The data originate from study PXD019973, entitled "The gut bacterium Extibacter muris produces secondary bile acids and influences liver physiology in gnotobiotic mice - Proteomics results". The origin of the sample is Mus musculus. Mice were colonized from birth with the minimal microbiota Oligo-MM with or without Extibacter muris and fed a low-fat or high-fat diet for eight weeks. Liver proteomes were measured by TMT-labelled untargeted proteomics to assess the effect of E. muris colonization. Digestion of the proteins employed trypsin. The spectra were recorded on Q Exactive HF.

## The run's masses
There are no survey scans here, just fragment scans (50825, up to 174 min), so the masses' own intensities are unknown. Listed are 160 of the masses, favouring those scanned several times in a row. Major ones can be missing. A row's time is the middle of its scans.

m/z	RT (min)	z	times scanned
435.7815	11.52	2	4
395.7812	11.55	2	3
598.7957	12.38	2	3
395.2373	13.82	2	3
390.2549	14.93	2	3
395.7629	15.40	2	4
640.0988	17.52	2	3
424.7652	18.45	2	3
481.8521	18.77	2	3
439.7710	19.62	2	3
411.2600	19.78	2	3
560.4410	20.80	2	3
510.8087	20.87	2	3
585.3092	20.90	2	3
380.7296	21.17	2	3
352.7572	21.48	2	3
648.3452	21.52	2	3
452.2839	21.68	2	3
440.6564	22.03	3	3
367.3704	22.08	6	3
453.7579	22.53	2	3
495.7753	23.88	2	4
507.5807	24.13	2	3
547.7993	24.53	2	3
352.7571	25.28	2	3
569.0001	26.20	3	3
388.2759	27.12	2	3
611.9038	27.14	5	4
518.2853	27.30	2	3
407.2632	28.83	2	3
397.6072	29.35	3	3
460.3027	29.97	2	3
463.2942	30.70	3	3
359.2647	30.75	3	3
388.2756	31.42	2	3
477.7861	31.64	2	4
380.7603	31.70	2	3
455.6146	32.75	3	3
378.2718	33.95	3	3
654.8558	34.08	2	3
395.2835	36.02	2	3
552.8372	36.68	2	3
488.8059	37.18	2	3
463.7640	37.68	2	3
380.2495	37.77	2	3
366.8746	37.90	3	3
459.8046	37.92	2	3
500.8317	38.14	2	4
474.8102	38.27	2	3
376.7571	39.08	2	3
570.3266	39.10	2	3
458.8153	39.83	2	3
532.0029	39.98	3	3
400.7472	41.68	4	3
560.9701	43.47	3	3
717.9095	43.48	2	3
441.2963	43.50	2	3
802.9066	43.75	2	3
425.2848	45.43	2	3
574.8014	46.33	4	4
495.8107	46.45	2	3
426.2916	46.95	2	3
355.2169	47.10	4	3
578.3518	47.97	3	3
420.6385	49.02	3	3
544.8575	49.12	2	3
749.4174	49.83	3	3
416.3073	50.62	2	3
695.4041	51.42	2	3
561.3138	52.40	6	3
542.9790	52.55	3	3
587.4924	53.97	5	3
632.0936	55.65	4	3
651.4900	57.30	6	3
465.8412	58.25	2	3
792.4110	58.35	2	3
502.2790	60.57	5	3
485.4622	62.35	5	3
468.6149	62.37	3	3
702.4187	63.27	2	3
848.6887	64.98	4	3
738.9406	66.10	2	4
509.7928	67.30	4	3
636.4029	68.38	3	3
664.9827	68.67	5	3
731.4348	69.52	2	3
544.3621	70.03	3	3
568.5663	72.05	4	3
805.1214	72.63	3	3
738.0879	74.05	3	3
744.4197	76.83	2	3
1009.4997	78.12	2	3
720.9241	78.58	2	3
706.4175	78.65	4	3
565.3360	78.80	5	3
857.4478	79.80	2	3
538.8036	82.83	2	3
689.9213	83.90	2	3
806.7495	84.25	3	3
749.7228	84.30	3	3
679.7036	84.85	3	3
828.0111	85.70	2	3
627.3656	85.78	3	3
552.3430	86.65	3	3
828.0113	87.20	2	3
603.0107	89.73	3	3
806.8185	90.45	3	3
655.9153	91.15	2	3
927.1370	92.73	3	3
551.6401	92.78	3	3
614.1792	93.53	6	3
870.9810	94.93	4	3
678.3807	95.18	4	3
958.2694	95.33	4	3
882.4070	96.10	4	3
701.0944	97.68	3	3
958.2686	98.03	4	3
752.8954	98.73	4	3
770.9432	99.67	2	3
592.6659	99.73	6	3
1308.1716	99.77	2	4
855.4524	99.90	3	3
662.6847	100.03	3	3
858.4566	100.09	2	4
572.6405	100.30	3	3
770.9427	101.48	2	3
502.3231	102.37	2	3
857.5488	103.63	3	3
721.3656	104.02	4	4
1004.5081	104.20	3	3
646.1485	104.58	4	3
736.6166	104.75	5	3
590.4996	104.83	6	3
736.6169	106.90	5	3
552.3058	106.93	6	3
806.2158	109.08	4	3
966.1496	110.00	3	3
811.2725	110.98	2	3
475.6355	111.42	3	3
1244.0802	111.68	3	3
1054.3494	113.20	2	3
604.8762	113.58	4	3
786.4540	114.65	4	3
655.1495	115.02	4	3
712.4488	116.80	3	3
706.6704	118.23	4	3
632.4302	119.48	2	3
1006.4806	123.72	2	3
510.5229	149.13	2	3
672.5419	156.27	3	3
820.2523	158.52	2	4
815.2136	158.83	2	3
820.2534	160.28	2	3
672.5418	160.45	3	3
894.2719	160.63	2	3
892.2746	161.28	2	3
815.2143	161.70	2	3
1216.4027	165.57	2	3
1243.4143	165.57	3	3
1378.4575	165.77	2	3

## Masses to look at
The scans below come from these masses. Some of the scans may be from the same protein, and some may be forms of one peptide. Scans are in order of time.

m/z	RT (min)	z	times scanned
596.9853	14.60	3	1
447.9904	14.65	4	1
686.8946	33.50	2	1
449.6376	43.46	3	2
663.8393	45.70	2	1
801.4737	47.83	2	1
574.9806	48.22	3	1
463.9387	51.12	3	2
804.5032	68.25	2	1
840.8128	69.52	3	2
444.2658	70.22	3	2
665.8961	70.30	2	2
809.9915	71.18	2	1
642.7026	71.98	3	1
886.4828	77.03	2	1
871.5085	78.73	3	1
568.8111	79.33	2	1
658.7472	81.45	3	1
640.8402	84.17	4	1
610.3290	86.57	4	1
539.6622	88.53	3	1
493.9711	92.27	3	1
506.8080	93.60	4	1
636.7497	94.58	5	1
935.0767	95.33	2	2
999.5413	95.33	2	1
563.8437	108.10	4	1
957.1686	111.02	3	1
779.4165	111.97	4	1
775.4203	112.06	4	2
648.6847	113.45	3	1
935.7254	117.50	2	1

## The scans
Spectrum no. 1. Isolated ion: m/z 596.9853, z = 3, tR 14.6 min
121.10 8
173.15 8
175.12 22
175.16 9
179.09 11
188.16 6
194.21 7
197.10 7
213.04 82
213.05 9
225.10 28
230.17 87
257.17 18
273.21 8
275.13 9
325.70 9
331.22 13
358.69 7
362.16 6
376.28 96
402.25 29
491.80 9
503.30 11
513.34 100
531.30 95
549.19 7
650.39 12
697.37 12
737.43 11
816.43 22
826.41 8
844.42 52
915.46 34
Assignment: [TMT6plex]-TAEPSEAHSHHK[TMT6plex] [very strong, 99%]
Protein: Selenoprotein P (Selenop, P70274)
Fragment matches: 376.28 y1 +K[TMT6plex] | 513.34 y2 +H | 257.17 y2++ | 650.39 y3 +H | 325.70 y3++ | 737.43 y4 +S | 331.22 b1 +[TMT6plex]-T | 402.25 b2 +A | 531.30 b3 +E | 844.42 b6 +PSE | 915.46 b7 +A | 697.37 b5-H2O | 826.41 b6-H2O | 503.30 a3 | 816.43 a6 | 197.10 internal HS-CO | 225.10 internal HS | 275.13 internal HH | 362.16 internal HSH | 230.17 whole tag

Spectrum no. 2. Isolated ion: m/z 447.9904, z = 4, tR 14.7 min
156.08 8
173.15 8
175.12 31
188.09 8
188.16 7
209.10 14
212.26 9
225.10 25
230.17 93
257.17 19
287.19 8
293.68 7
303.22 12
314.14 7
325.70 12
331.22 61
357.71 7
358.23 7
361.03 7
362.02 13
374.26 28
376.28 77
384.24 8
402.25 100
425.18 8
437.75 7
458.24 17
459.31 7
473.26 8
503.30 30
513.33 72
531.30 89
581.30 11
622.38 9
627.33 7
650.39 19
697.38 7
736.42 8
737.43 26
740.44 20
The same neutral mass as scan 1, in a different charge state and at about the same time. Recurring here: scan 1's b2, b3, y1, y2, y2++, y3, y3++ and y4.
Assignment: [TMT6plex]-TAEPSEAHSHHK[TMT6plex] [very strong, 99%]
Protein: Selenoprotein P (Selenop, P70274)
Fragment matches: 376.28 y1 +K[TMT6plex] | 513.33 y2 +H | 257.17 y2++ | 650.39 y3 +H | 325.70 y3++ | 737.43 y4 +S | 437.75 y5++ +H | 473.26 y6++ +A | 581.30 y8++ +SE | 331.22 b1 +[TMT6plex]-T | 402.25 b2 +A | 531.30 b3 +E | 384.24 b2-H2O | 697.38 b5-H2O | 303.22 a1 | 374.26 a2 | 503.30 a3 | 209.10 internal AH | 225.10 internal HS | 314.14 internal EPS | 425.18 internal SEAH | 230.17 whole tag

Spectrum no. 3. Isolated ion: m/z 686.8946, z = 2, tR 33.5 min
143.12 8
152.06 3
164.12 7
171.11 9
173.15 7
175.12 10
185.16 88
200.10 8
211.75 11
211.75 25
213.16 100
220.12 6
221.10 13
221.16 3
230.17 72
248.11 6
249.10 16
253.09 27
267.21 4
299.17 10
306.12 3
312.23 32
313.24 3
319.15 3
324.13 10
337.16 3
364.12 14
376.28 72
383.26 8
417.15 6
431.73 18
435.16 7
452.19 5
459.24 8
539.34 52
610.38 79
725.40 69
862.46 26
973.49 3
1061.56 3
Assignment: VLVAQHDAYK[TMT6plex] [very strong, 99%]
Protein: Electron transfer flavoprotein subunit alpha, mitochondrial (Etfa, Q99LC5)
Fragment matches: 376.28 y1 +K[TMT6plex] | 539.34 y2 +Y | 610.38 y3 +A | 725.40 y4 +D | 862.46 y5 +H | 431.73 y5++ | 1061.56 y7 +AQ | 213.16 b2 +VL | 312.23 b3 +V | 383.26 b4 +A | 973.49 y6-NH3 | 185.16 a2 | 143.12 internal VA-CO | 171.11 internal VA | 200.10 internal AQ | 253.09 internal HD | 299.17 internal VAQ | 324.13 internal HDA | 337.16 internal AQH | 452.19 internal AQHD | 230.17 whole tag

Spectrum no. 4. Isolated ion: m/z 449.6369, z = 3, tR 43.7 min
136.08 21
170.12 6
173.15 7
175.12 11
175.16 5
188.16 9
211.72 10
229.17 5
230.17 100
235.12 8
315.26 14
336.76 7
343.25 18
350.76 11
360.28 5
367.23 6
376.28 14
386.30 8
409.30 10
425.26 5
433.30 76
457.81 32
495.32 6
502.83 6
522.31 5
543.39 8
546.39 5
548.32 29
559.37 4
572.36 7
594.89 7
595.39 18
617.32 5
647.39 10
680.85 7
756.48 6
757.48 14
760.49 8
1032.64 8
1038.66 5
Assignment: [TMT6plex]-IK[TMT6plex]VYLPR [strong, 95%]
Protein: Ovalbumin (SERPINB14, P01012, Gallus gallus), a common contaminant
Fragment matches: 175.12 y1 +R | 548.32 y4 +YLP | 647.39 y5 +V | 502.83 y6++ +K[TMT6plex] | 343.25 b1 +[TMT6plex]-I | 350.76 b2++ +K[TMT6plex] | 315.26 a1 | 136.08 immonium Y | 230.17 whole tag

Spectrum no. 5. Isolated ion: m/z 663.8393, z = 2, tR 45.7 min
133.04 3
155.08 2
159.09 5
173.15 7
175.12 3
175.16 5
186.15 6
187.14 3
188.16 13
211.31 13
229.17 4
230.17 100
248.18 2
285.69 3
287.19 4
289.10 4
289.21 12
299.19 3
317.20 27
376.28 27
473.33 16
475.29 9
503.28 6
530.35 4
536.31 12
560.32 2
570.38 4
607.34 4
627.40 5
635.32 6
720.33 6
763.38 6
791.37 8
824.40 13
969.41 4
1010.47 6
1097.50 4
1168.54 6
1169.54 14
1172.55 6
Assignment: [TMT6plex]-SWC[Carbamidomethyl]GAC[Carbamidomethyl]K[TMT6plex] [very strong, 99%]
Protein: Thioredoxin domain-containing protein 12 (Txndc12, Q9CQU0)
Fragment matches: 376.28 y1 +K[TMT6plex] | 536.31 y2 +C[Carbamidomethyl] | 607.34 y3 +A | 824.40 y5 +C[Carbamidomethyl]G | 1010.47 y6 +W | 317.20 b1 +[TMT6plex]-S | 503.28 b2 +W | 720.33 b4 +C[Carbamidomethyl]G | 791.37 b5 +A | 289.21 a1 | 475.29 a2 | 635.32 a3 | 763.38 a5 | 289.10 internal C[Carbamidomethyl]GA | 133.04 immonium C(cam) | 159.09 immonium W | 230.17 whole tag

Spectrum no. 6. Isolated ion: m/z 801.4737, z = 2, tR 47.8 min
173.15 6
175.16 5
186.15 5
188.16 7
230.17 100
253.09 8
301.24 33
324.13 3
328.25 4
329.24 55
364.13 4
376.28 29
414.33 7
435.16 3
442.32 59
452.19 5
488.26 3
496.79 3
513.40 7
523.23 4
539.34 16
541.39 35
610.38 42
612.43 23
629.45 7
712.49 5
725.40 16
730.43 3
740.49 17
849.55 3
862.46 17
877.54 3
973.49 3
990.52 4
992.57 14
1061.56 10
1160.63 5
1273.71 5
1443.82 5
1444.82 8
Against scan 3, this peptide measures about 229.16 Da heavier. The peaks in common include that scan's y1, y2, y3, y4, y5 and y7. Shifted by that mass: scan 3's b2 to 442.32, b3 to 541.39, b4 to 612.43.
Assignment: [TMT6plex]-VLVAQHDAYK[TMT6plex] [very strong, 99%]
Protein: Electron transfer flavoprotein subunit alpha, mitochondrial (Etfa, Q99LC5)
Fragment matches: 376.28 y1 +K[TMT6plex] | 539.34 y2 +Y | 610.38 y3 +A | 725.40 y4 +D | 862.46 y5 +H | 990.52 y6 +Q | 1061.56 y7 +A | 1160.63 y8 +V | 1273.71 y9 +L | 329.24 b1 +[TMT6plex]-V | 442.32 b2 +L | 541.39 b3 +V | 612.43 b4 +A | 740.49 b5 +Q | 877.54 b6 +H | 992.57 b7 +D | 496.79 b7++ | 973.49 y6-NH3 | 301.24 a1 | 414.33 a2 | 513.40 a3 | 712.49 a5 | 849.55 a6 | 253.09 internal HD | 324.13 internal HDA | 452.19 internal AQHD | 230.17 whole tag

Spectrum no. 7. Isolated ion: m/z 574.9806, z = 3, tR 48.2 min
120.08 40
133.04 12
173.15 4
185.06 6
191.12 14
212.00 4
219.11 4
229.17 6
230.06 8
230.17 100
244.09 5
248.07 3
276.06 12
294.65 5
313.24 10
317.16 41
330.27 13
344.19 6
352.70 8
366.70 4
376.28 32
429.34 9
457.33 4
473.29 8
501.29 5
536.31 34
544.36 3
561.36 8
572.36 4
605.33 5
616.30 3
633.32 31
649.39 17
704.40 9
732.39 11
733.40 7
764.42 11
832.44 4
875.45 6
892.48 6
Assignment: C[Carbamidomethyl]DK[TMT6plex]VVQDLC[Carbamidomethyl]K[TMT6plex] [very strong, 99%]
Protein: Electron transfer flavoprotein subunit alpha, mitochondrial (Etfa, Q99LC5)
Fragment matches: 376.28 y1 +K[TMT6plex] | 536.31 y2 +C[Carbamidomethyl] | 649.39 y3 +L | 764.42 y4 +D | 892.48 y5 +Q | 276.06 b2 +C[Carbamidomethyl]D | 633.32 b3 +K[TMT6plex] | 317.16 b3++ | 732.39 b4 +V | 366.70 b4++ | 875.45 y5-NH3 | 616.30 b3-NH3 | 133.04 a1 | 248.07 a2 | 605.33 a3 | 704.40 a4 | 244.09 internal QD | 429.34 internal K[TMT6plex]V-CO | 457.33 internal K[TMT6plex]V | 473.29 internal DK[TMT6plex] | 572.36 internal DK[TMT6plex]V | 230.17 whole tag

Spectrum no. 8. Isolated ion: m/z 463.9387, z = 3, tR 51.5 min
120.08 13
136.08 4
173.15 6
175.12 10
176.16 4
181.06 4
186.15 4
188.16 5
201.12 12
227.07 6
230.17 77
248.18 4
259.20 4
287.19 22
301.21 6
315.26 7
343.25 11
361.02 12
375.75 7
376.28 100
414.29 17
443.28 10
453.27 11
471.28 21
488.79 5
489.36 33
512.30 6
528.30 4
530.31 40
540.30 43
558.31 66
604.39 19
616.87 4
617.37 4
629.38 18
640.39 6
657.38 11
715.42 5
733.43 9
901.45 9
Assignment: [TMT6plex]-GPSSVEDIK[TMT6plex] [very strong, 99%]
Protein: Nucleophosmin (Npm1, Q61937)
Fragment matches: 376.28 y1 +K[TMT6plex] | 489.36 y2 +I | 604.39 y3 +D | 733.43 y4 +E | 287.19 b1 +[TMT6plex]-G | 471.28 b3 +PS | 558.31 b4 +S | 657.38 b5 +V | 901.45 b7 +ED | 715.42 y4-H2O | 453.27 b3-H2O | 540.30 b4-H2O | 259.20 a1 | 443.28 a3 | 530.31 a4 | 629.38 a5 | 230.17 whole tag

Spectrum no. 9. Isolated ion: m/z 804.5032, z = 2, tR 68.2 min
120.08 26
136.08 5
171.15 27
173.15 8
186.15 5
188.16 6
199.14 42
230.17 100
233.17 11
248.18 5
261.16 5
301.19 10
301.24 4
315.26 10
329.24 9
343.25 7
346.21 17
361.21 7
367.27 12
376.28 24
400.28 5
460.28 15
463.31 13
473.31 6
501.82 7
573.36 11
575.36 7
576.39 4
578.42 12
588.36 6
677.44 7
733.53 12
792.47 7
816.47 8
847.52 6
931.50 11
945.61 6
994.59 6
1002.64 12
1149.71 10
Assignment: VVFIFGPDK[TMT6plex]K[TMT6plex] [very strong, 99%]
Protein: Peroxiredoxin-6 (Prdx6, O08709)
Fragment matches: 376.28 y1 +K[TMT6plex] | 733.53 y2 +K[TMT6plex] | 945.61 y4 +PD | 1002.64 y5 +G | 501.82 y5++ | 1149.71 y6 +F | 575.36 y6++ | 199.14 b2 +VV | 346.21 b3 +F | 588.36 b5-H2O | 171.15 a2 | 120.08 immonium F | 230.17 whole tag

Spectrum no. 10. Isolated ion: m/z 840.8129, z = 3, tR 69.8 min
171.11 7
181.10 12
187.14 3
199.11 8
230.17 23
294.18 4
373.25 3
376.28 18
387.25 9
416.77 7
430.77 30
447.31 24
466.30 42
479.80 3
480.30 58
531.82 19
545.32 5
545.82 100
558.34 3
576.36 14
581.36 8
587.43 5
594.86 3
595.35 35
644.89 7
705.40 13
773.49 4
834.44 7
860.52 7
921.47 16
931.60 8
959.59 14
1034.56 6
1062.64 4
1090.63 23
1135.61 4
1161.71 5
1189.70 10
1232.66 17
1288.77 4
Assignment: [TMT6plex]-K[TMT6plex]GESVMVVPTLSEEEAK[TMT6plex] [very strong, 99%]
Protein: Peroxiredoxin-6 (Prdx6, O08709)
Fragment matches: 376.28 y1 +K[TMT6plex] | 447.31 y2 +A | 576.36 y3 +E | 705.40 y4 +E | 834.44 y5 +E | 921.47 y6 +S | 1034.56 y7 +L | 1135.61 y8 +T | 1232.66 y9 +P | 587.43 b1 +[TMT6plex]-K[TMT6plex] | 773.49 b3 +GE | 387.25 b3++ | 860.52 b4 +S | 430.77 b4++ | 959.59 b5 +V | 480.30 b5++ | 1090.63 b6 +M | 545.82 b6++ | 1189.70 b7 +V | 595.35 b7++ | 1288.77 b8 +V | 644.89 b8++ | 558.34 y3-H2O | 931.60 a5 | 1062.64 a6 | 1161.71 a7 | 171.11 internal PT-CO | 181.10 internal PT-H2O | 199.11 internal PT | 230.17 whole tag

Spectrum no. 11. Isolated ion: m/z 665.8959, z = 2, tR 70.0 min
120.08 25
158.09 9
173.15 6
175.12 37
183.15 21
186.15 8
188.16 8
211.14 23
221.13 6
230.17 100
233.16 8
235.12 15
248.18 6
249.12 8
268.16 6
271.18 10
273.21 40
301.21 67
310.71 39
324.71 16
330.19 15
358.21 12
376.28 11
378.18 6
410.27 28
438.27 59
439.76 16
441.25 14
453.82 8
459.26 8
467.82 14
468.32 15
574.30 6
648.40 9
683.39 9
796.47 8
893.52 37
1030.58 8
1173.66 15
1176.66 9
Assignment: [TMT6plex]-AHPLFTFLR [very strong, 99%]
Protein: Glutathione peroxidase 1 (Gpx1, P11352)
Fragment matches: 175.12 y1 +R | 683.39 y5 | 796.47 y6 +L | 893.52 y7 +P | 1030.58 y8 +H | 301.21 b1 +[TMT6plex]-A | 438.27 b2 +H | 648.40 b4 +PL | 324.71 b4++ | 158.09 y1-NH3 | 271.18 y2-NH3 | 439.76 b6-H2O++ | 273.21 a1 | 410.27 a2 | 183.15 internal PL-CO | 211.14 internal PL | 221.13 internal FT-CO | 235.12 internal HP | 249.12 internal FT | 358.21 internal PLF | 459.26 internal PLFT | 120.08 immonium F | 230.17 whole tag

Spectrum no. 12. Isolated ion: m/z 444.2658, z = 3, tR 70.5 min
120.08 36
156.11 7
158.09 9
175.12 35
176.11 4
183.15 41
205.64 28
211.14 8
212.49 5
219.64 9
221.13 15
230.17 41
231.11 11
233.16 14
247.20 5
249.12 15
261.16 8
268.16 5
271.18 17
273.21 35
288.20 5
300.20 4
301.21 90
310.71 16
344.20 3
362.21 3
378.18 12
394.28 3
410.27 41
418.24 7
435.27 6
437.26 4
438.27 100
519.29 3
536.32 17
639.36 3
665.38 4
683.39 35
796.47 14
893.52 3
The same neutral mass as scan 11, in a different charge state and at about the same time. Recurring here: scan 11's b1, b2, y1, y5, y6 and y7.
Assignment: [TMT6plex]-AHPLFTFLR [very strong, 99%]
Protein: Glutathione peroxidase 1 (Gpx1, P11352)
Fragment matches: 175.12 y1 +R | 288.20 y2 +L | 435.27 y3 +F | 536.32 y4 +T | 683.39 y5 +F | 796.47 y6 +L | 893.52 y7 +P | 344.20 y8+++ +H | 301.21 b1 +[TMT6plex]-A | 438.27 b2 +H | 219.64 b2++ | 268.16 b3++ +P | 158.09 y1-NH3 | 271.18 y2-NH3 | 418.24 y3-NH3 | 519.29 y4-NH3 | 665.38 y5-H2O | 273.21 a1 | 410.27 a2 | 183.15 internal PL-CO | 211.14 internal PL | 221.13 internal FT-CO | 231.11 internal FT-H2O | 233.16 internal LF-CO | 249.12 internal FT | 261.16 internal LF | 362.21 internal LFT | 120.08 immonium F | 230.17 whole tag

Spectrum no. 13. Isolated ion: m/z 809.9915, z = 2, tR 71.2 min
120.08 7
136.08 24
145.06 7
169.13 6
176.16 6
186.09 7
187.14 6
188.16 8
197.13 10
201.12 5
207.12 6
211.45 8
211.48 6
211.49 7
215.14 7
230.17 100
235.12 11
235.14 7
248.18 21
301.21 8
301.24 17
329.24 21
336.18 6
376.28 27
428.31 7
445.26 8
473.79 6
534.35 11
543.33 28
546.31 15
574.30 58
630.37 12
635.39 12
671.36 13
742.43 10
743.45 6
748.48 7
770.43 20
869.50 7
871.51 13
Assignment: [TMT6plex]-VVDSLQLTGTK[TMT6plex] [very strong, 99%]
Protein: Peroxiredoxin-6 (Prdx6, O08709)
Fragment matches: 376.28 y1 +K[TMT6plex] | 534.35 y3 +GT | 635.39 y4 +T | 748.48 y5 +L | 329.24 b1 +[TMT6plex]-V | 428.31 b2 +V | 543.33 b3 +D | 630.37 b4 +S | 743.45 b5 +L | 871.51 b6 +Q | 301.24 a1 | 230.17 whole tag

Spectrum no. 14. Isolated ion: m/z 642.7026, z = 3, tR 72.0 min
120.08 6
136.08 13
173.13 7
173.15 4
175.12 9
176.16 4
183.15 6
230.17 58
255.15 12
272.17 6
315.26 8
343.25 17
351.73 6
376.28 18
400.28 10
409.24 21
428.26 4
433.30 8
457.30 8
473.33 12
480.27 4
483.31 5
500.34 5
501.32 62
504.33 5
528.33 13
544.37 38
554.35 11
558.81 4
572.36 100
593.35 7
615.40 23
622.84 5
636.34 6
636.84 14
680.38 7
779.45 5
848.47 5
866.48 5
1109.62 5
Assignment: [TMT6plex]-SYLSVSAPLSSTAGK[TMT6plex] [strong, 90%]
Protein: LIM domain-containing protein 1 (Limd1, Q9QXD8)
Fragment matches: 376.28 y1 +K[TMT6plex] | 433.30 y2 +G | 504.33 y3 +A | 480.27 b2 +[TMT6plex]-SY | 593.35 b3 +L | 680.38 b4 +S | 779.45 b5 +V | 866.48 b6 +S | 848.47 b6-H2O | 136.08 immonium Y | 230.17 whole tag

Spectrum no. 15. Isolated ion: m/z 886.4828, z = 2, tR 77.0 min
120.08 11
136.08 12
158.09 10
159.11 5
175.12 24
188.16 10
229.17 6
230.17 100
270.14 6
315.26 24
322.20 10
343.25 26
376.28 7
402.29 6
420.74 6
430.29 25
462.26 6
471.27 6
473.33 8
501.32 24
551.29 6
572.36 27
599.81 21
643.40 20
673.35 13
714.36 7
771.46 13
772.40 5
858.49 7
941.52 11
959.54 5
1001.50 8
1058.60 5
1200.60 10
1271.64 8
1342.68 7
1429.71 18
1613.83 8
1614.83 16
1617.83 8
Assignment: [TMT6plex]-LSAAAQSTVYAFSAR [very strong, 99%]
Protein: Glutathione peroxidase 1 (Gpx1, P11352)
Fragment matches: 175.12 y1 +R | 551.29 y5 | 714.36 y6 +Y | 1001.50 y9 +STV | 1200.60 y11 +AQ | 1271.64 y12 +A | 1342.68 y13 +A | 1429.71 y14 +S | 343.25 b1 +[TMT6plex]-L | 430.29 b2 +S | 501.32 b3 +A | 572.36 b4 +A | 643.40 b5 +A | 771.46 b6 +Q | 858.49 b7 +S | 959.54 b8 +T | 1058.60 b9 +V | 158.09 y1-NH3 | 941.52 b8-H2O | 315.26 a1 | 402.29 a2 | 473.33 a3 | 120.08 immonium F | 136.08 immonium Y | 230.17 whole tag

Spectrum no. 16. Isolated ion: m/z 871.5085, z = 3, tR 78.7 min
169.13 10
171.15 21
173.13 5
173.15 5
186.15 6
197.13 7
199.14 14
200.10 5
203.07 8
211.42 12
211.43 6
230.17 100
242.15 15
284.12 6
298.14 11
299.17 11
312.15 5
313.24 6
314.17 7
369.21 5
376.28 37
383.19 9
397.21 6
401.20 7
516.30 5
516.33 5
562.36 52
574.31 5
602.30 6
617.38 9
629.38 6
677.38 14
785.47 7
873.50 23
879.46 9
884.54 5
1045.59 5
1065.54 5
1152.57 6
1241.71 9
Assignment: VVDSLQLTGTK[TMT6plex]PVATPVDWK[TMT6plex] [strong, 90%]
Protein: Peroxiredoxin-6 (Prdx6, O08709)
Fragment matches: 376.28 y1 +K[TMT6plex] | 562.36 y2 +W | 677.38 y3 +D | 873.50 y5 +PV | 1045.59 y7 +AT | 1241.71 y9 +PV | 199.14 b2 +VV | 314.17 b3 +D | 401.20 b4 +S | 383.19 b4-H2O | 171.15 a2 | 312.15 internal PVD | 369.21 internal PVAT | 516.33 internal GTK[TMT6plex] | 617.38 internal TGTK[TMT6plex] | 230.17 whole tag

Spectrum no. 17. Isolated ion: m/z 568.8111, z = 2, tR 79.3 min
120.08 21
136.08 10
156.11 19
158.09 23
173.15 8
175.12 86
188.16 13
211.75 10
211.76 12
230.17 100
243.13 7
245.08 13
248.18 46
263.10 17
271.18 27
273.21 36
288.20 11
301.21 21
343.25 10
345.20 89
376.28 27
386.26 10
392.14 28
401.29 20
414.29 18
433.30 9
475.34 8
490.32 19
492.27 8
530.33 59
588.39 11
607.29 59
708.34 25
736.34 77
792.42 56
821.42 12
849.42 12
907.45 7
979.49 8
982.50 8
Assignment: [TMT6plex]-N[Deamidated]FDEILR [very strong, 99%]
Protein: Peroxiredoxin-6 (Prdx6, O08709)
Fragment matches: 175.12 y1 +R | 288.20 y2 +L | 401.29 y3 +I | 530.33 y4 +E | 792.42 y6 +FD | 345.20 b1 +[TMT6plex]-N[Deamidated] | 492.27 b2 +F | 607.29 b3 +D | 736.34 b4 +E | 849.42 b5 +I | 158.09 y1-NH3 | 271.18 y2-NH3 | 708.34 a4 | 821.42 a5 | 243.13 internal EI | 245.08 internal DE | 263.10 internal FD | 392.14 internal FDE | 120.08 immonium F | 230.17 whole tag

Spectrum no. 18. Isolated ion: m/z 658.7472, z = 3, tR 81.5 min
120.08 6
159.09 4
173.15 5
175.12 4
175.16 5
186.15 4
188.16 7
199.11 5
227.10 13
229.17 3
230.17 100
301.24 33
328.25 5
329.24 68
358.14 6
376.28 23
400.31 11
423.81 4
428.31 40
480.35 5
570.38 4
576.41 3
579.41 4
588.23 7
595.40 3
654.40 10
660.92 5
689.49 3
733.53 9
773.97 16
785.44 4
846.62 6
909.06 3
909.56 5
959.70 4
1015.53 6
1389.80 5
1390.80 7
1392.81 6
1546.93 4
Assignment: [TMT6plex]-VVPEMTEILK[TMT6plex]K[TMT6plex] [very strong, 99%]
Protein: Electron transfer flavoprotein subunit alpha, mitochondrial (Etfa, Q99LC5)
Fragment matches: 376.28 y1 +K[TMT6plex] | 733.53 y2 +K[TMT6plex] | 846.62 y3 +L | 423.81 y3++ | 959.70 y4 +I | 480.35 y4++ | 595.40 y6++ +TE | 660.92 y7++ +M | 1546.93 y9 +PE | 773.97 y9++ | 329.24 b1 +[TMT6plex]-V | 428.31 b2 +V | 654.40 b4 +PE | 785.44 b5 +M | 1015.53 b7 +TE | 301.24 a1 | 400.31 a2 | 199.11 internal PE-CO | 227.10 internal PE | 358.14 internal PEM | 588.23 internal PEMTE | 230.17 whole tag

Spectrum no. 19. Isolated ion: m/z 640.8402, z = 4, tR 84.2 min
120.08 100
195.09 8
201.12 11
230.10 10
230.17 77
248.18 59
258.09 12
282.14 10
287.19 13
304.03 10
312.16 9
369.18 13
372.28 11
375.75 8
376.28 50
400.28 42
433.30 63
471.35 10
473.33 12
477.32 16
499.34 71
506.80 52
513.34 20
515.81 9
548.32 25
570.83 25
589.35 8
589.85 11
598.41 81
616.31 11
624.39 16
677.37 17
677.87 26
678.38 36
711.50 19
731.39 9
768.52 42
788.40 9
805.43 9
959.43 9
Assignment: [TMT6plex]-GLVVLGFPC[Carbamidomethyl]NQFGHQEN[Deamidated]GK[TMT6plex] [very strong, 99%]
Protein: Glutathione peroxidase 1 (Gpx1, P11352)
Fragment matches: 376.28 y1 +K[TMT6plex] | 433.30 y2 +G | 548.32 y3 +N[Deamidated] | 677.37 y4 +E | 805.43 y5 +Q | 287.19 b1 +[TMT6plex]-G | 400.28 b2 +L | 499.34 b3 +V | 598.41 b4 +V | 711.50 b5 +L | 768.52 b6 +G | 788.40 y5-NH3 | 372.28 a2 | 471.35 a3 | 195.09 internal GH | 230.10 internal PC[Carbamidomethyl]-CO | 258.09 internal PC[Carbamidomethyl] | 120.08 immonium F | 230.17 whole tag

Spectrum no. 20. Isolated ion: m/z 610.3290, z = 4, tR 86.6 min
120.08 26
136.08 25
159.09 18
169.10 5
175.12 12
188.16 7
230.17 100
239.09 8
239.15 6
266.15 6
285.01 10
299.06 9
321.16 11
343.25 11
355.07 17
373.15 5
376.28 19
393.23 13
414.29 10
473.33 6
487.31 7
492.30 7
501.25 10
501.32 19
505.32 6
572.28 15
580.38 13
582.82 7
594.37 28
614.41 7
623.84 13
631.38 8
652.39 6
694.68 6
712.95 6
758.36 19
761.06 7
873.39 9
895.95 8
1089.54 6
Assignment: unassigned

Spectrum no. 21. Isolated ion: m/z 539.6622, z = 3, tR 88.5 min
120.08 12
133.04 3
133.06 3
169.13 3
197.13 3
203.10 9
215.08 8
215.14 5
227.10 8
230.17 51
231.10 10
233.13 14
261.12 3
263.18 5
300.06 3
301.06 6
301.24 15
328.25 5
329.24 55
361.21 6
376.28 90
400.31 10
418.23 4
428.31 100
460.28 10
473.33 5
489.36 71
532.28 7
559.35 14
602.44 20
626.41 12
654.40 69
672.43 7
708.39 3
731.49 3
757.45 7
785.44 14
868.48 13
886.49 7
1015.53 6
Relative to scan 18, the neutral mass is about 357.26 Da lighter. Shared peaks include scan 18's b1, b2, b4, b5, b7 and y1. Shifted by that mass: scan 18's y3 to 489.36 (y2 here), y4 to 602.44 (y3 here).
Assignment: [TMT6plex]-VVPEMTEILK[TMT6plex] [very strong, 99%]
Protein: Electron transfer flavoprotein subunit alpha, mitochondrial (Etfa, Q99LC5)
Fragment matches: 376.28 y1 +K[TMT6plex] | 489.36 y2 +L | 602.44 y3 +I | 731.49 y4 +E | 329.24 b1 +[TMT6plex]-V | 428.31 b2 +V | 654.40 b4 +PE | 785.44 b5 +M | 886.49 b6 +T | 1015.53 b7 +E | 868.48 b6-H2O | 301.24 a1 | 400.31 a2 | 626.41 a4 | 757.45 a5 | 169.13 internal VP-CO | 197.13 internal VP | 203.10 internal TE-CO | 227.10 internal PE | 231.10 internal TE | 230.17 whole tag

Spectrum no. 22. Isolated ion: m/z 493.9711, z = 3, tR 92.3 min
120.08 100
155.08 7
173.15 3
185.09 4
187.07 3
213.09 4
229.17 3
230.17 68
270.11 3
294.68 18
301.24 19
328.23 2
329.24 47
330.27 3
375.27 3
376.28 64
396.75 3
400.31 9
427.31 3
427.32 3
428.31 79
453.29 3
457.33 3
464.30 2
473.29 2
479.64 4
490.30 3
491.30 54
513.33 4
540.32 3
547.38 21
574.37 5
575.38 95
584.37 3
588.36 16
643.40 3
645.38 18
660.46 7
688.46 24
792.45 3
Assignment: [TMT6plex]-VVFIFGPDK[TMT6plex] [very strong, 99%]
Protein: Peroxiredoxin-6 (Prdx6, O08709)
Fragment matches: 376.28 y1 +K[TMT6plex] | 491.30 y2 +D | 588.36 y3 +P | 294.68 y3++ | 645.38 y4 +G | 792.45 y5 +F | 329.24 b1 +[TMT6plex]-V | 428.31 b2 +V | 575.38 b3 +F | 688.46 b4 +I | 473.29 y2-H2O | 301.24 a1 | 400.31 a2 | 547.38 a3 | 660.46 a4 | 155.08 internal GP | 185.09 internal PD-CO | 213.09 internal PD | 270.11 internal GPD | 120.08 immonium F | 230.17 whole tag

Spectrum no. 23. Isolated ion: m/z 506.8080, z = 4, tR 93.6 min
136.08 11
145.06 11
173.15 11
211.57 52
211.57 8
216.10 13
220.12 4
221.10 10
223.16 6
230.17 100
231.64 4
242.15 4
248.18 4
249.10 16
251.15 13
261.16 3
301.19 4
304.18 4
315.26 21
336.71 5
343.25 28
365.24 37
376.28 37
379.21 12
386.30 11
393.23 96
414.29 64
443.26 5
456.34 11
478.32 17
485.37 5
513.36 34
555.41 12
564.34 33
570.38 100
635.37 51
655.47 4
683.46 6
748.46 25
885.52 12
Assignment: [TMT6plex]-IAVGISGAIQHLAGMK[TMT6plex] [very strong, 99%]
Protein: Electron transfer flavoprotein subunit alpha, mitochondrial (Etfa, Q99LC5)
Fragment matches: 376.28 y1 +K[TMT6plex] | 564.34 y3 +GM | 635.37 y4 +A | 748.46 y5 +L | 885.52 y6 +H | 443.26 y6++ | 343.25 b1 +[TMT6plex]-I | 414.29 b2 +A | 513.36 b3 +V | 570.38 b4 +G | 683.46 b5 +I | 315.26 a1 | 386.30 a2 | 485.37 a3 | 655.47 a5 | 145.06 internal SG | 216.10 internal SGA | 223.16 internal HL-CO | 242.15 internal IQ | 251.15 internal HL | 379.21 internal IQH | 230.17 whole tag

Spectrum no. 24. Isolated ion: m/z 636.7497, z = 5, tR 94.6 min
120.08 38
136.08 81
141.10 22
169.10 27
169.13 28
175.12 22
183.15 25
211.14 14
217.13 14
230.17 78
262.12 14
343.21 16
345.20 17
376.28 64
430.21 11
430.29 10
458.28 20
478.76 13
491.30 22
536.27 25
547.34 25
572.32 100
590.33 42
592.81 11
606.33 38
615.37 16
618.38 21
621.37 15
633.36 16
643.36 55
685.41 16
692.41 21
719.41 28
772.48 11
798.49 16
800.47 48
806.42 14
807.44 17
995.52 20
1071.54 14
Assignment: [TMT6plex]-DINAYN[Deamidated]GETPTEK[TMT6plex]LPFPIIDDK[TMT6plex] at M+1 [strong, 85%]
Protein: Peroxiredoxin-6 (Prdx6, O08709)
Fragment matches: 376.28 y1 +K[TMT6plex] | 491.30 y2 +D | 606.33 y3 +D | 719.41 y4 +I | 345.20 b1 +[TMT6plex]-D | 458.28 b2 +I | 572.32 b3 +N | 643.36 b4 +A | 806.42 b5 +Y | 430.29 a2 | 615.37 a4 | 183.15 internal LP-CO | 211.14 internal LP | 685.41 internal PTEK[TMT6plex] | 798.49 internal PTEK[TMT6plex]L | 120.08 immonium F | 136.08 immonium Y | 230.17 whole tag

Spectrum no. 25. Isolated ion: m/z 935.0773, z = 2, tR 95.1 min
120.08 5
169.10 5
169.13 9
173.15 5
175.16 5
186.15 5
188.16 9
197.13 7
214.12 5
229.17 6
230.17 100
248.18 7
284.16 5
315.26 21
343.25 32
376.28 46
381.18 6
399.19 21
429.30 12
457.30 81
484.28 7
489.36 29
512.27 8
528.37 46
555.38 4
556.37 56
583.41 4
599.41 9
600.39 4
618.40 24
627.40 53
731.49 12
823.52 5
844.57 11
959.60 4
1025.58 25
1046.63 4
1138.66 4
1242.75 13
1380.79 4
Assignment: [TMT6plex]-LNVAPVSDIIEIK[TMT6plex] [very strong, 99%]
Protein: Electron transfer flavoprotein subunit alpha, mitochondrial (Etfa, Q99LC5)
Fragment matches: 376.28 y1 +K[TMT6plex] | 489.36 y2 +I | 618.40 y3 +E | 731.49 y4 +I | 844.57 y5 +I | 959.60 y6 +D | 1046.63 y7 +S | 1242.75 y9 +PV | 343.25 b1 +[TMT6plex]-L | 457.30 b2 +N | 556.37 b3 +V | 627.40 b4 +A | 823.52 b6 +PV | 1025.58 b8 +SD | 1138.66 b9 +I | 1380.79 b11 +IE | 600.39 y3-H2O | 315.26 a1 | 429.30 a2 | 528.37 a3 | 599.41 a4 | 169.10 internal AP | 169.13 internal PV-CO | 197.13 internal PV | 214.12 internal NV | 284.16 internal PVS | 399.19 internal PVSD | 512.27 internal PVSDI | 230.17 whole tag

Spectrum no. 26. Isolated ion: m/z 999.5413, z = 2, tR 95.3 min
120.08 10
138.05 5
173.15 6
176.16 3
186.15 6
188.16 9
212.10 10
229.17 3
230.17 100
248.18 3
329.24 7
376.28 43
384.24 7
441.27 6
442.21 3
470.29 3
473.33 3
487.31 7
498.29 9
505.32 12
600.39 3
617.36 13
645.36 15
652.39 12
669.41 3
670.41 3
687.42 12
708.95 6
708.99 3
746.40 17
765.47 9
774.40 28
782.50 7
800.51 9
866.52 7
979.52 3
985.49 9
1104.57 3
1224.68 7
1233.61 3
Assignment: [TMT6plex]-PGGGFEPNFTLFEK[TMT6plex] [very strong, 99%]
Protein: Glutathione peroxidase 1 (Gpx1, P11352)
Fragment matches: 376.28 y1 +K[TMT6plex] | 505.32 y2 +E | 652.39 y3 +F | 765.47 y4 +L | 866.52 y5 +T | 1224.68 y8 +PNF | 384.24 b2 +[TMT6plex]-PG | 441.27 b3 +G | 498.29 b4 +G | 645.36 b5 +F | 774.40 b6 +E | 985.49 b8 +PN | 1233.61 b10 +FT | 487.31 y2-H2O | 470.29 a4 | 617.36 a5 | 746.40 a6 | 212.10 internal PN | 120.08 immonium F | 230.17 whole tag

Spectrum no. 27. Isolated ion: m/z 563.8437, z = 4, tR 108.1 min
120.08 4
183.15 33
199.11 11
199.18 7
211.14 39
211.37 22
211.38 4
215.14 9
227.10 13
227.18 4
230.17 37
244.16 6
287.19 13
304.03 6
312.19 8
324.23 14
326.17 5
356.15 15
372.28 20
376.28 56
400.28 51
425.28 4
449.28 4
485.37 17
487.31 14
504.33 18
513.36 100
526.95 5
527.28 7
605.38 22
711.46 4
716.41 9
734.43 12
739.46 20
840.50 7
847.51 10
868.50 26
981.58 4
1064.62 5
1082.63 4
Assignment: [TMT6plex]-GLLPEELTPLILETQK[TMT6plex] [very strong, 99%]
Protein: Electron transfer flavoprotein subunit alpha, mitochondrial (Etfa, Q99LC5)
Fragment matches: 376.28 y1 +K[TMT6plex] | 504.33 y2 +Q | 605.38 y3 +T | 734.43 y4 +E | 847.51 y5 +L | 287.19 b1 +[TMT6plex]-G | 400.28 b2 +L | 513.36 b3 +L | 739.46 b5 +PE | 868.50 b6 +E | 981.58 b7 +L | 1082.63 b8 +T | 487.31 y2-NH3 | 244.16 y2-NH3++ | 716.41 y4-H2O | 1064.62 b8-H2O | 372.28 a2 | 485.37 a3 | 711.46 a5 | 840.50 a6 | 183.15 internal LP-CO | 199.11 internal TP | 199.18 internal LL-CO | 211.14 internal LP | 215.14 internal LT | 227.10 internal PE | 227.18 internal LL | 312.19 internal LTP | 324.23 internal LLP | 356.15 internal PEE | 425.28 internal LTPL | 230.17 whole tag

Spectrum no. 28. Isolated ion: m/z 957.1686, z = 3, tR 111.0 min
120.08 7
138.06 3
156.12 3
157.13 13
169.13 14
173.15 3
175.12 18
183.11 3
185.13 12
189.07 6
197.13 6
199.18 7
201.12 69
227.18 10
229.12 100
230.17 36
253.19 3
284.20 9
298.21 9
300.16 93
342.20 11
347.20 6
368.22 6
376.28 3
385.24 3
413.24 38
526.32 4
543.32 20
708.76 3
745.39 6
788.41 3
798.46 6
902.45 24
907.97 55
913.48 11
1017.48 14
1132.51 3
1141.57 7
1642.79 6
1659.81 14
Assignment: DLAILLGMLDPVEK[TMT6plex]DDNNMPVTAR [very strong, 99%]
Protein: Peroxiredoxin-6 (Prdx6, O08709)
Fragment matches: 175.12 y1 +R | 347.20 y3 +TA | 543.32 y5 +PV | 788.41 y7 +NM | 902.45 y8 +N | 1017.48 y9 +D | 1132.51 y10 +D | 745.39 y11++ +K[TMT6plex] | 907.97 y14++ +PVE | 229.12 b2 +DL | 300.16 b3 +A | 413.24 b4 +I | 526.32 b5 +L | 201.12 a2 | 385.24 a4 | 157.13 internal LA-CO | 169.13 internal PV-CO | 185.13 internal LA | 189.07 internal GM | 197.13 internal PV | 199.18 internal IL-CO | 227.18 internal IL | 284.20 internal LLG | 298.21 internal LAI | 798.46 internal PVEK[TMT6plex]D | 913.48 internal PVEK[TMT6plex]DD | 230.17 whole tag

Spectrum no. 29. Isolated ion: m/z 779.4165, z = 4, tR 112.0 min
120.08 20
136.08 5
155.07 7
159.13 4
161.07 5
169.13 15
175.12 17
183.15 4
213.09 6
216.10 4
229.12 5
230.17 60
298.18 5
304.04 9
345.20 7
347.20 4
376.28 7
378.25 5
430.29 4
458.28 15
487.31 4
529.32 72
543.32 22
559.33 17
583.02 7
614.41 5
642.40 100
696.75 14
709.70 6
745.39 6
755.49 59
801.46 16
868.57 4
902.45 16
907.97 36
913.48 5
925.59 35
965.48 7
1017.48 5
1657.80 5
Relative to scan 28, the neutral mass is about 245.15 Da heavier. Shared peaks include that scan's y1, y3, y5, y8, y9, y11++ and y14++.
Assignment: [TMT6plex]-DLAILLGM[Oxidation]LDPVEK[TMT6plex]DDNNMPVTAR [very strong, 99%]
Protein: Peroxiredoxin-6 (Prdx6, O08709)
Fragment matches: 175.12 y1 +R | 347.20 y3 +TA | 543.32 y5 +PV | 902.45 y8 +NNM | 1017.48 y9 +D | 745.39 y11++ +K[TMT6plex]D | 907.97 y14++ +PVE | 965.48 y15++ +D | 345.20 b1 +[TMT6plex]-D | 458.28 b2 +L | 529.32 b3 +A | 642.40 b4 +I | 755.49 b5 +L | 868.57 b6 +L | 925.59 b7 +G | 430.29 a2 | 614.41 a4 | 213.09 internal DP | 229.12 internal LD | 298.18 internal PVT | 487.31 internal EK[TMT6plex] | 913.48 internal PVEK[TMT6plex]DD | 230.17 whole tag

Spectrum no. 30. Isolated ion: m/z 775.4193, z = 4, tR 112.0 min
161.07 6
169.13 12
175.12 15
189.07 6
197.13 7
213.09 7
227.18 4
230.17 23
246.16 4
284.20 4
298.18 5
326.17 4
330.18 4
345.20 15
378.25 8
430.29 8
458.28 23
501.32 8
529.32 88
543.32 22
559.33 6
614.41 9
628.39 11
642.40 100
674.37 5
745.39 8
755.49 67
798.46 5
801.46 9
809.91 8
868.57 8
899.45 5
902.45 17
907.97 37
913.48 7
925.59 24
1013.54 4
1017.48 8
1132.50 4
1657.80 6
Against scan 28, the neutral mass is about 229.16 Da heavier. Recurring here: that scan's y1, y5, y8, y9, y10, y11++ and y14++. Moved by the same mass: that scan's b2 to 458.28, b3 to 529.32, b4 to 642.40, b5 to 755.49.
Assignment: [TMT6plex]-DLAILLGMLDPVEK[TMT6plex]DDNNMPVTAR [very strong, 99%]
Protein: Peroxiredoxin-6 (Prdx6, O08709)
Fragment matches: 175.12 y1 +R | 246.16 y2 +A | 543.32 y5 +PVT | 674.37 y6 +M | 902.45 y8 +NN | 1017.48 y9 +D | 1132.50 y10 +D | 745.39 y11++ +K[TMT6plex] | 809.91 y12++ +E | 907.97 y14++ +PV | 345.20 b1 +[TMT6plex]-D | 458.28 b2 +L | 529.32 b3 +A | 642.40 b4 +I | 755.49 b5 +L | 868.57 b6 +L | 925.59 b7 +G | 330.18 y3-NH3 | 899.45 y14-NH3++ | 430.29 a2 | 501.32 a3 | 614.41 a4 | 161.07 internal GM-CO | 169.13 internal PV-CO | 189.07 internal GM | 197.13 internal PV | 213.09 internal DP | 227.18 internal IL | 284.20 internal LLG | 298.18 internal PVT | 326.17 internal LDP | 798.46 internal PVEK[TMT6plex]D | 913.48 internal PVEK[TMT6plex]DD | 230.17 whole tag

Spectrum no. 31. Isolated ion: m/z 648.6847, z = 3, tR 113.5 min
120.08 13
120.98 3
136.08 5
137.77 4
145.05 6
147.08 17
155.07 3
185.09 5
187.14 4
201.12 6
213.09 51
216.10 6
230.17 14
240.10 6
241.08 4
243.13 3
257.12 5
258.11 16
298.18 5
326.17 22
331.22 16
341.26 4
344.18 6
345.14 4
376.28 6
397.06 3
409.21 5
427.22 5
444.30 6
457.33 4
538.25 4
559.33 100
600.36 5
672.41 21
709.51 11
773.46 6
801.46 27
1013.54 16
Assignment: [TMT6plex]-TIDIEPDIETLLSQQ [very strong, 99%]
Protein: Glutathione peroxidase 1 (Gpx1, P11352)
Fragment matches: 147.08 y1 +Q | 331.22 b1 +[TMT6plex]-T | 444.30 b2 +I | 559.33 b3 +D | 672.41 b4 +I | 801.46 b5 +E | 1013.54 b7 +PD | 257.12 y2-H2O | 258.11 y2-NH3 | 345.14 y3-NH3 | 773.46 a5 | 185.09 internal PD-CO | 201.12 internal LS | 213.09 internal PD | 216.10 internal SQ | 243.13 internal IE | 326.17 internal PDI | 344.18 internal IET | 230.17 whole tag

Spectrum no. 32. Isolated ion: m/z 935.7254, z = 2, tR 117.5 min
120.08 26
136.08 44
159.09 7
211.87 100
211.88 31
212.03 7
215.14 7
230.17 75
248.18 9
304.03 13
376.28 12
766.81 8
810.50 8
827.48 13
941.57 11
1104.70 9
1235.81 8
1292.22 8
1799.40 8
Assignment: no reliable match

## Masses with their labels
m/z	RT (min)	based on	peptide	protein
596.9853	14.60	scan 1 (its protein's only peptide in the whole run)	[TMT6plex]-TAEPSEAHSHHK[TMT6plex]	Selenop (rests on one peptide)
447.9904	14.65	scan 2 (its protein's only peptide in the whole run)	[TMT6plex]-TAEPSEAHSHHK[TMT6plex]	Selenop (rests on one peptide)
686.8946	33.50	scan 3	VLVAQHDAYK[TMT6plex]	Etfa
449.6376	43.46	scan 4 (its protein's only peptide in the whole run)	[TMT6plex]-IK[TMT6plex]VYLPR	SERPINB14 of Gallus gallus, a contaminant (rests on one peptide)
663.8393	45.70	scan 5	[TMT6plex]-SWC[Carbamidomethyl]GAC[Carbamidomethyl]K[TMT6plex]	Txndc12
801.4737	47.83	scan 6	[TMT6plex]-VLVAQHDAYK[TMT6plex]	Etfa
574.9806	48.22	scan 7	C[Carbamidomethyl]DK[TMT6plex]VVQDLC[Carbamidomethyl]K[TMT6plex]	Etfa
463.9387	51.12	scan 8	[TMT6plex]-GPSSVEDIK[TMT6plex]	Npm1
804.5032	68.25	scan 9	VVFIFGPDK[TMT6plex]K[TMT6plex]	Prdx6
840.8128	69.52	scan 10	[TMT6plex]-K[TMT6plex]GESVMVVPTLSEEEAK[TMT6plex]	Prdx6
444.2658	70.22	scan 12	[TMT6plex]-AHPLFTFLR	Gpx1
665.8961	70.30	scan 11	[TMT6plex]-AHPLFTFLR	Gpx1
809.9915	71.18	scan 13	[TMT6plex]-VVDSLQLTGTK[TMT6plex]	Prdx6
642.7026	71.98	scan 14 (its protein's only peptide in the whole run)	[TMT6plex]-SYLSVSAPLSSTAGK[TMT6plex]	Limd1 (rests on one peptide)
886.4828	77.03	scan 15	[TMT6plex]-LSAAAQSTVYAFSAR	Gpx1
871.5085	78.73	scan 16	VVDSLQLTGTK[TMT6plex]PVATPVDWK[TMT6plex]	Prdx6
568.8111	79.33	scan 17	[TMT6plex]-N[Deamidated]FDEILR	Prdx6
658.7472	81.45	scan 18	[TMT6plex]-VVPEMTEILK[TMT6plex]K[TMT6plex]	Etfa
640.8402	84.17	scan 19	[TMT6plex]-GLVVLGFPC[Carbamidomethyl]NQFGHQEN[Deamidated]GK[TMT6plex]	Gpx1
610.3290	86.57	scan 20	unknown	-
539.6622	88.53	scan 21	[TMT6plex]-VVPEMTEILK[TMT6plex]	Etfa
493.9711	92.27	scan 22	[TMT6plex]-VVFIFGPDK[TMT6plex]	Prdx6
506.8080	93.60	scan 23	[TMT6plex]-IAVGISGAIQHLAGMK[TMT6plex]	Etfa
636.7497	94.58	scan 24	[TMT6plex]-DINAYN[Deamidated]GETPTEK[TMT6plex]LPFPIIDDK[TMT6plex] at M+1	Prdx6
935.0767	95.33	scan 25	[TMT6plex]-LNVAPVSDIIEIK[TMT6plex]	Etfa
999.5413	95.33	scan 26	[TMT6plex]-PGGGFEPNFTLFEK[TMT6plex]	Gpx1
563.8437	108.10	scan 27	[TMT6plex]-GLLPEELTPLILETQK[TMT6plex]	Etfa
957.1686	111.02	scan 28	DLAILLGMLDPVEK[TMT6plex]DDNNMPVTAR	Prdx6
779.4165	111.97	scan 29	[TMT6plex]-DLAILLGM[Oxidation]LDPVEK[TMT6plex]DDNNMPVTAR	Prdx6
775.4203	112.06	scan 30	[TMT6plex]-DLAILLGMLDPVEK[TMT6plex]DDNNMPVTAR	Prdx6
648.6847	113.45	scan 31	[TMT6plex]-TIDIEPDIETLLSQQ	Gpx1
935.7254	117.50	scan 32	unknown	-

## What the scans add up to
- Scans 3, 6, 7, 18, 21, 23, 25 and 27: 7 peptides of Electron transfer flavoprotein subunit alpha, mitochondrial (Etfa, Q99LC5). These scans cover residues 60-69, 76-101, 127-139, 276-291 and 322-332 of its 333 residues.
- Scans 9, 10, 13, 16, 17, 22, 24, 28, 29 and 30: 8 peptides of Peroxiredoxin-6 (Prdx6, O08709). These scans cover residues 85-106, 109-142 and 156-199 of its 224 residues.
- Scans 11, 12, 15, 19, 26 and 31: 5 peptides of Glutathione peroxidase 1 (Gpx1, P11352). These scans cover residues 6-20, 68-86, 99-112, 120-128 and 183-197 of its 201 residues.